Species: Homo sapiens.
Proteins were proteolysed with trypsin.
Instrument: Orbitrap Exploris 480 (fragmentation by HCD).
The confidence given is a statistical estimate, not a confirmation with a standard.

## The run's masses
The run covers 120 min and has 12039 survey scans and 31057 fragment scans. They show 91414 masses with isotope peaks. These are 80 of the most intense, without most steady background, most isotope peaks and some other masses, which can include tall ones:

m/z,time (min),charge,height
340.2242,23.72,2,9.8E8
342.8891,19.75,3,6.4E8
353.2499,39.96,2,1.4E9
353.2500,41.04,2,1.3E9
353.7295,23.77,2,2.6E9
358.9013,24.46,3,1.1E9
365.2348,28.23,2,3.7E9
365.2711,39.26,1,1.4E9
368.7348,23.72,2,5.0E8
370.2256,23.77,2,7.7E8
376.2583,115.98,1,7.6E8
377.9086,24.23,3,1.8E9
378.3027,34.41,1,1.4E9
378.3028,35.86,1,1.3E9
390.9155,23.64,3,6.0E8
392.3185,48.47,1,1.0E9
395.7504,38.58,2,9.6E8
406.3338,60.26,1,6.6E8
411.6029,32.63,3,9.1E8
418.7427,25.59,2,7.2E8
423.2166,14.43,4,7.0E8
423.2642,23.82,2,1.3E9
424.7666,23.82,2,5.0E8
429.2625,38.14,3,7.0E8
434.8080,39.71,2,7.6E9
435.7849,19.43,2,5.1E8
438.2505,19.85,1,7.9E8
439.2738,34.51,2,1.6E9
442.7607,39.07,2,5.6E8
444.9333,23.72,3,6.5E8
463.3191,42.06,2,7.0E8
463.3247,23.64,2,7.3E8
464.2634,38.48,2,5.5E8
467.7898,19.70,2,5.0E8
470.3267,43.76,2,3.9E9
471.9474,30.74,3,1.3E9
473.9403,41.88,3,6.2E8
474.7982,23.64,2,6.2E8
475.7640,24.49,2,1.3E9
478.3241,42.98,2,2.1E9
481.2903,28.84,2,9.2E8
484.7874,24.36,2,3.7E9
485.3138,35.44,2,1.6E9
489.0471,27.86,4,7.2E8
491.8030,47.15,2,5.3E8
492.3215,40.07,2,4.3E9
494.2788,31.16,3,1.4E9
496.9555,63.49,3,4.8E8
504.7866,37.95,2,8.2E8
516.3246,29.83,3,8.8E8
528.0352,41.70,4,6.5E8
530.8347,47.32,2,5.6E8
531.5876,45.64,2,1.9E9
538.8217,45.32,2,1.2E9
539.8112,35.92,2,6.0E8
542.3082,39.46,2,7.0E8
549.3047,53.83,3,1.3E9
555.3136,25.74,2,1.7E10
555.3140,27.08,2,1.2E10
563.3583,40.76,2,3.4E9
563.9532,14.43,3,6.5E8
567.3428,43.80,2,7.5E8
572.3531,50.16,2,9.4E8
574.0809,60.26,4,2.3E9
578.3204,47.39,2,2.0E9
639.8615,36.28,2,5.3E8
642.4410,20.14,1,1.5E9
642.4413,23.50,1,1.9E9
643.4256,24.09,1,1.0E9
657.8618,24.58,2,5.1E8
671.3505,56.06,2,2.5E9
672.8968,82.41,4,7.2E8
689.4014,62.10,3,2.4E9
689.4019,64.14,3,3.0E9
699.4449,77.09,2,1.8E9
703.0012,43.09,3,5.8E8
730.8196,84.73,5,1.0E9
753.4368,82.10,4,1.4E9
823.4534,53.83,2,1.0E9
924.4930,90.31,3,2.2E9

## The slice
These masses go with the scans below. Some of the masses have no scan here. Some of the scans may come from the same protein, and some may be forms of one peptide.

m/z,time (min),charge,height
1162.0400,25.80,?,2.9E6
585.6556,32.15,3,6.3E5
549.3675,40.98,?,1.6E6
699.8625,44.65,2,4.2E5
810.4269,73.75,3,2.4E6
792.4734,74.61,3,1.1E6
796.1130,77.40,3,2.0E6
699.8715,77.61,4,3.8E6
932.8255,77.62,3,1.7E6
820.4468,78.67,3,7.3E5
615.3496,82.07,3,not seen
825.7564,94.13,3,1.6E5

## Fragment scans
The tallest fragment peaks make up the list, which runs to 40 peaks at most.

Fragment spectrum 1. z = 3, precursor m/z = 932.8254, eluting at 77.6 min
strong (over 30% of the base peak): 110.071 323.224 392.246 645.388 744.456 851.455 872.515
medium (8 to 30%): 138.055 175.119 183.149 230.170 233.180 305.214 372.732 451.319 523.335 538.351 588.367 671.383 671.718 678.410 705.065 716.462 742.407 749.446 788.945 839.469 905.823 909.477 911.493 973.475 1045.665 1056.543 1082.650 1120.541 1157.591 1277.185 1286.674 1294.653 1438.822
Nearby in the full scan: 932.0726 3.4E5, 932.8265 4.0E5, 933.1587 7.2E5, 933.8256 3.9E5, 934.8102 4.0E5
Match: [TMTpro]-SPVGVQPILNEHTFC[Carbamidomethyl]AGM[Oxidation]SK[TMTpro]
Confidence: secure, 99%
From: Haptoglobin (HP, P00738)
Matched peaks:
110.071  Imm-H
305.214  intact tag
392.246  b1
451.319  y1
538.351  y2
588.367  b3
645.388  b4
678.410  y4-CH4SO
716.462  a5
742.407  y4
744.456  b5
749.446  y5-CH4SO
872.515  b6
909.477  y6-CH4SO
911.493  precursor-CH4SO+++
973.475  y6
1056.543  b17++
1082.650  b8
1120.541  y7
1157.591  y8-CH4SO
1294.653  y9-CH4SO
1438.822  b11

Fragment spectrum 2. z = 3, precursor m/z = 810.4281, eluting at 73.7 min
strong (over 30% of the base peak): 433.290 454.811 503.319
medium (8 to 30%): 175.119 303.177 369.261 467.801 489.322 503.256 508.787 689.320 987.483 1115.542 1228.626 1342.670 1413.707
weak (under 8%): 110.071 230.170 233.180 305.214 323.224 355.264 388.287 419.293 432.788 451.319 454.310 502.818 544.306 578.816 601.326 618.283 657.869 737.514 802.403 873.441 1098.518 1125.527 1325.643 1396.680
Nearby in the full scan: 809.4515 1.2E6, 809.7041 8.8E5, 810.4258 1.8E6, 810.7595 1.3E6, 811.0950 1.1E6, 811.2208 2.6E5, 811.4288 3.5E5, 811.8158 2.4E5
Match: [TMTpro]-K[TMTpro]QC[Trioxidation]ANLQNAIADAEQR
Confidence: probable, 90%
From: Keratin, type II cytoskeletal 5 (KRT5, P13647) (or a close relative), a common contaminant
Matched peaks:
175.119  y1
303.177  y2
305.214  intact tag
369.261  b1++
433.290  b2++
503.256  y4
508.787  b3++
544.306  b4++
601.326  b5++
618.283  y5
657.869  b6++
689.320  y6
737.514  b1
802.403  y7
873.441  y8
987.483  y9
1098.518  y10-NH3
1115.542  y10
1228.626  y11
1325.643  y12-NH3
1342.670  y12
1396.680  y13-NH3
1413.707  y13

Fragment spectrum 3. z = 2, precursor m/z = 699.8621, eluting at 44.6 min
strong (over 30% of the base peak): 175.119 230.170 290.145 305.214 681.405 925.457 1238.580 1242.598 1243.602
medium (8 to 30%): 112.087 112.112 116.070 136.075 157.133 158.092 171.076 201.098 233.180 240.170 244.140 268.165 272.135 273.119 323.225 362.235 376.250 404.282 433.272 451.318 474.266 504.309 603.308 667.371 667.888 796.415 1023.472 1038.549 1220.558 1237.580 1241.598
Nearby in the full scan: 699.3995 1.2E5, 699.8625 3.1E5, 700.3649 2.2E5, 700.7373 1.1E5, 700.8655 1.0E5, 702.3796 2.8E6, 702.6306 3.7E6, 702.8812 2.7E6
Match: [TMTpro]-AQYEEIAN[Deamidated]R
Confidence: secure, 99%
From: Keratin, type II cytoskeletal 5 (KRT5, P13647) (or a close relative), a common contaminant
Matched peaks:
112.087  Imm-R-NH3
136.075  Imm-Y
158.092  y1-NH3
175.119  y1
272.135  y2-H2O
273.119  y2-NH3
290.145  y2
305.214  intact tag
376.250  b1
474.266  y4
504.309  b2
603.308  y5
667.371  b3
796.415  b4
925.457  b5
1023.472  y8
1038.549  b6

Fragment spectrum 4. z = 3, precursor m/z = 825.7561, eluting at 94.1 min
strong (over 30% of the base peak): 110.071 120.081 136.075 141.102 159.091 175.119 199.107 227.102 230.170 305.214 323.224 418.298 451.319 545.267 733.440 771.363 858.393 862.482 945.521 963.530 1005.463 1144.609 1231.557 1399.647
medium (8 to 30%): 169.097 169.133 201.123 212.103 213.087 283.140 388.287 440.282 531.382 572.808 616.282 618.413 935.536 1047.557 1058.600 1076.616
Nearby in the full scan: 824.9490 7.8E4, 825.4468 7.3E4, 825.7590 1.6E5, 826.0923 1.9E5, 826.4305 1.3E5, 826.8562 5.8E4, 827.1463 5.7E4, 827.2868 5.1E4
Match: [TMTpro]-ILSDETLPAPEFSPEPESGR
Confidence: secure, 99%
From: Alpha-1B-glycoprotein (A1BG, P04217)
Matched peaks:
120.081  Imm-F
141.102  internal PA-CO
169.097  internal PA
175.119  y1
199.107  internal PE-CO
201.123  internal LS
227.102  internal PE
305.214  intact tag
418.298  b1
531.382  b2
545.267  y5
616.282  y11++
618.413  b3
733.440  b4
771.363  y7
858.393  y8
862.482  b5
935.536  a6
945.521  b6-H2O
963.530  b6
1005.463  y9
1058.600  b7-H2O
1076.616  b7
1231.557  y11
1399.647  y13

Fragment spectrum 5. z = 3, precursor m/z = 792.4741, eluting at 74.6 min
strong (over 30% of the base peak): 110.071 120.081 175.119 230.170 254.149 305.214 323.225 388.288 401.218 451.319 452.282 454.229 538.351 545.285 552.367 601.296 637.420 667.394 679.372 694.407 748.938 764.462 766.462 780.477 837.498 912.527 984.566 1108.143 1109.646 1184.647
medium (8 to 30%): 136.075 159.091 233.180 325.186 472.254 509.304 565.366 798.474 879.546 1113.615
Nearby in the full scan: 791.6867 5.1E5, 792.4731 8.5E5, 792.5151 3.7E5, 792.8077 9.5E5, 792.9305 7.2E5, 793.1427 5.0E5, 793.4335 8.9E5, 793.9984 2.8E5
Match: [TMTpro]-FLEQQNK[TMTpro]VLDTK[TMTpro]
Confidence: secure, 99%
From: Keratin, type II cytoskeletal 5 (KRT5, P13647) (or a close relative), a common contaminant
Matched peaks:
120.081  Imm-F
305.214  intact tag
451.319  y1
452.282  b1
552.367  y2
565.366  b2
667.394  y3
694.407  b3
748.938  b7++
780.477  y4
798.474  b8++
879.546  y5
912.527  b10++

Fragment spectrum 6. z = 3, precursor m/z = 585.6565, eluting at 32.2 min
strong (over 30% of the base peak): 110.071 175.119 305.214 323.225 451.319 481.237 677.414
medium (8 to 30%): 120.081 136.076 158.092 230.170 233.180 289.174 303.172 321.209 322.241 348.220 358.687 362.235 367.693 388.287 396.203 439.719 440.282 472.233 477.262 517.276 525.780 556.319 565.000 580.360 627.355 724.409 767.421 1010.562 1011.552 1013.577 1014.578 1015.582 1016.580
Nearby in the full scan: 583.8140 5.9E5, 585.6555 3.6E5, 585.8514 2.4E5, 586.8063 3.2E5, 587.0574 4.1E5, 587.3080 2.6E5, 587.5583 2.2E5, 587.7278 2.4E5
Match: [TMTpro]-HYEGSTVPEK[TMTpro]
Confidence: secure, 99%
From: Haptoglobin (HP, P00738)
Matched peaks:
110.071  Imm-H
136.076  Imm-Y
303.172  b2++
305.214  intact tag
358.687  b3-H2O++
367.693  b3++
396.203  b4++
439.719  b5++
451.319  y1
481.237  b6-H2O++
580.360  y2
677.414  y3

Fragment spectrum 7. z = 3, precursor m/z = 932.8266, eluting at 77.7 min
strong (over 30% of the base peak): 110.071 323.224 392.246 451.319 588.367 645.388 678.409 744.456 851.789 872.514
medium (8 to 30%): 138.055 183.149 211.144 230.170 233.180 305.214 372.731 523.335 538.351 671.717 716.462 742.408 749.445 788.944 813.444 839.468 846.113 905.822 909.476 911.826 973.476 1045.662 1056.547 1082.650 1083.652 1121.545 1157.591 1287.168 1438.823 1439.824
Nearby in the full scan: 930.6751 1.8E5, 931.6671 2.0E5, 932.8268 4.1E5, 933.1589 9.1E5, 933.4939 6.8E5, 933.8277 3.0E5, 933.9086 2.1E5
Same precursor as scan 1 and at about the same time. Shared peaks include that scan's b6, b8, b11, b17++, y1, y2, y4 and y6.
Match: [TMTpro]-SPVGVQPILNEHTFC[Carbamidomethyl]AGM[Oxidation]SK[TMTpro]
Confidence: secure, 99%
From: Haptoglobin (HP, P00738)
Matched peaks:
110.071  Imm-H
183.149  internal PI-CO
211.144  internal PI
305.214  intact tag
392.246  b1
451.319  y1
538.351  y2
588.367  b3
645.388  b4
678.409  y4-CH4SO
716.462  a5
742.408  y4
744.456  b5
749.445  y5-CH4SO
813.444  y5
872.514  b6
909.476  y6-CH4SO
973.476  y6
1056.547  b17++
1082.650  b8
1083.652  b8 isotope
1121.545  b18-NH3++
1157.591  y8-CH4SO
1438.823  b11
1439.824  b11 isotope

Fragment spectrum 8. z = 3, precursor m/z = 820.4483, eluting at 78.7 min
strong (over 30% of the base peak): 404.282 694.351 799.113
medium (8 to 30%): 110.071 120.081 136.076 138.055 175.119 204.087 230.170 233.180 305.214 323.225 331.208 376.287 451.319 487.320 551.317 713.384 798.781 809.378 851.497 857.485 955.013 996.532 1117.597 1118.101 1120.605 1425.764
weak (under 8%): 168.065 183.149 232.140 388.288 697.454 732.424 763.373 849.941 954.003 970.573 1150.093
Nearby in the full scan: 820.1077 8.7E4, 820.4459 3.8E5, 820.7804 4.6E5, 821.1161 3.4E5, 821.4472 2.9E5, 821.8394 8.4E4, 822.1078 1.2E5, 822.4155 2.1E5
Match: [TMTpro]-VM[Oxidation]PIC[Carbamidomethyl]LPSK[TMTpro]DYAEVGR
Confidence: secure, 99%
From: Haptoglobin (HP, P00738)
Matched peaks:
136.076  Imm-Y
175.119  y1
232.140  y2
305.214  intact tag
331.208  y3
376.287  a1
404.282  b1
487.320  b2-CH4SO
551.317  b2
694.351  y6
697.454  b4-CH4SO
713.384  y10++
732.424  internal PSK[TMTpro]D
799.113  precursor-CH4SO+++
809.378  y7
849.941  y12++
857.485  b5-CH4SO
955.013  y14++
970.573  b6-CH4SO
1425.764  y10

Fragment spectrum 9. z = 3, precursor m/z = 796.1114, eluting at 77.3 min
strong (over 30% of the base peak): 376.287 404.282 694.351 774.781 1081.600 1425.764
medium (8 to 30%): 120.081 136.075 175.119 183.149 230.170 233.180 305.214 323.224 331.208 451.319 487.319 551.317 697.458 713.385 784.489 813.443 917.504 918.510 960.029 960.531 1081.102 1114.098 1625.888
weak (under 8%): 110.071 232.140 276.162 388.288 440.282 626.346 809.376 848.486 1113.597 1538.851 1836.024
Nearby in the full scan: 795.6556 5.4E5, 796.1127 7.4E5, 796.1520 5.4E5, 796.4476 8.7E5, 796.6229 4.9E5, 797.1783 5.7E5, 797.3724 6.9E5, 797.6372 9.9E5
Compared with scan 8, the neutral mass is about 73.01 Da lighter. Recurring here: scan 8's b1, y1, y2, y3, y6, y7, y10 and y10++.
Match: [TMTpro]-VMPICLPSK[TMTpro]DYAEVGR
Confidence: secure, 99%
From: Haptoglobin (HP, P00738)
Matched peaks:
136.075  Imm-Y
175.119  y1
232.140  y2
305.214  intact tag
331.208  y3
376.287  a1
404.282  b1
694.351  y6
713.385  y10++
809.376  y7
1425.764  y10
1538.851  y11

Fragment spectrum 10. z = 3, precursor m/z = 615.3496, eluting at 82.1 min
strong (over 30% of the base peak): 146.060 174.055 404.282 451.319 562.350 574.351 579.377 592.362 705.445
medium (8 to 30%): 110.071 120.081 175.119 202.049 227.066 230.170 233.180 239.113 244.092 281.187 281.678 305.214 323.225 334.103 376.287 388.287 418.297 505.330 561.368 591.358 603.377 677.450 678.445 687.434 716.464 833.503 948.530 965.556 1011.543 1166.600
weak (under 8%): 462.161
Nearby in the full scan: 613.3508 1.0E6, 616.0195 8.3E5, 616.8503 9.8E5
Match: [TMTpro]-VTSIQDW[Dioxidation]VQK[TMTpro]
Confidence: probable, 90%
From: Haptoglobin (HP, P00738)
Matched peaks:
244.092  internal QD
281.678  y2-NH3++
305.214  intact tag
334.103  internal DW[Dioxidation]
376.287  a1
404.282  b1
451.319  y1
462.161  internal QDW[Dioxidation]
505.330  b2
561.368  y2-H2O
562.350  y2-NH3
574.351  b3-H2O
579.377  y2
592.362  b3
677.450  a4
678.445  y3
687.434  b4-H2O
705.445  b4
833.503  b5
948.530  b6
1011.543  y5
1166.600  b7

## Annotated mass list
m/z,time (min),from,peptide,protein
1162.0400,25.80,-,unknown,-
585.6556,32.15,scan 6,[TMTpro]-HYEGSTVPEK[TMTpro],HP
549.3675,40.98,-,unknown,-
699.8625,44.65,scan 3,[TMTpro]-AQYEEIAN[Deamidated]R,"KRT5 (or a close relative), a contaminant"
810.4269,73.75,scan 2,[TMTpro]-K[TMTpro]QC[Trioxidation]ANLQNAIADAEQR,"KRT5 (or a close relative), a contaminant"
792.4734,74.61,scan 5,[TMTpro]-FLEQQNK[TMTpro]VLDTK[TMTpro],"KRT5 (or a close relative), a contaminant"
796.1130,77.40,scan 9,[TMTpro]-VMPICLPSK[TMTpro]DYAEVGR,HP
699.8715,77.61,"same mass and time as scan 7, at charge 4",[TMTpro]-SPVGVQPILNEHTFC[Carbamidomethyl]AGM[Oxidation]SK[TMTpro],HP
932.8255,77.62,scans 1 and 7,[TMTpro]-SPVGVQPILNEHTFC[Carbamidomethyl]AGM[Oxidation]SK[TMTpro],HP
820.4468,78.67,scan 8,[TMTpro]-VM[Oxidation]PIC[Carbamidomethyl]LPSK[TMTpro]DYAEVGR,HP
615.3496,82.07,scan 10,[TMTpro]-VTSIQDW[Dioxidation]VQK[TMTpro],HP
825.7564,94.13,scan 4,[TMTpro]-ILSDETLPAPEFSPEPESGR,A1BG

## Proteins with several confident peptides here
- Scans 1, 6, 7, 8, 9 and 10: 4 peptides of Haptoglobin (HP, P00738). These scans cover residues 262-277, 312-321, 326-345 and 392-401 of its 406 residues.
- Scans 2, 3 and 5: 3 peptides of Keratin, type II cytoskeletal 5 (KRT5, P13647), a common contaminant. These scans cover residues 188-199, 344-352 and 405-420 of its 590 residues. 1 of the peptides could also come from a close relative.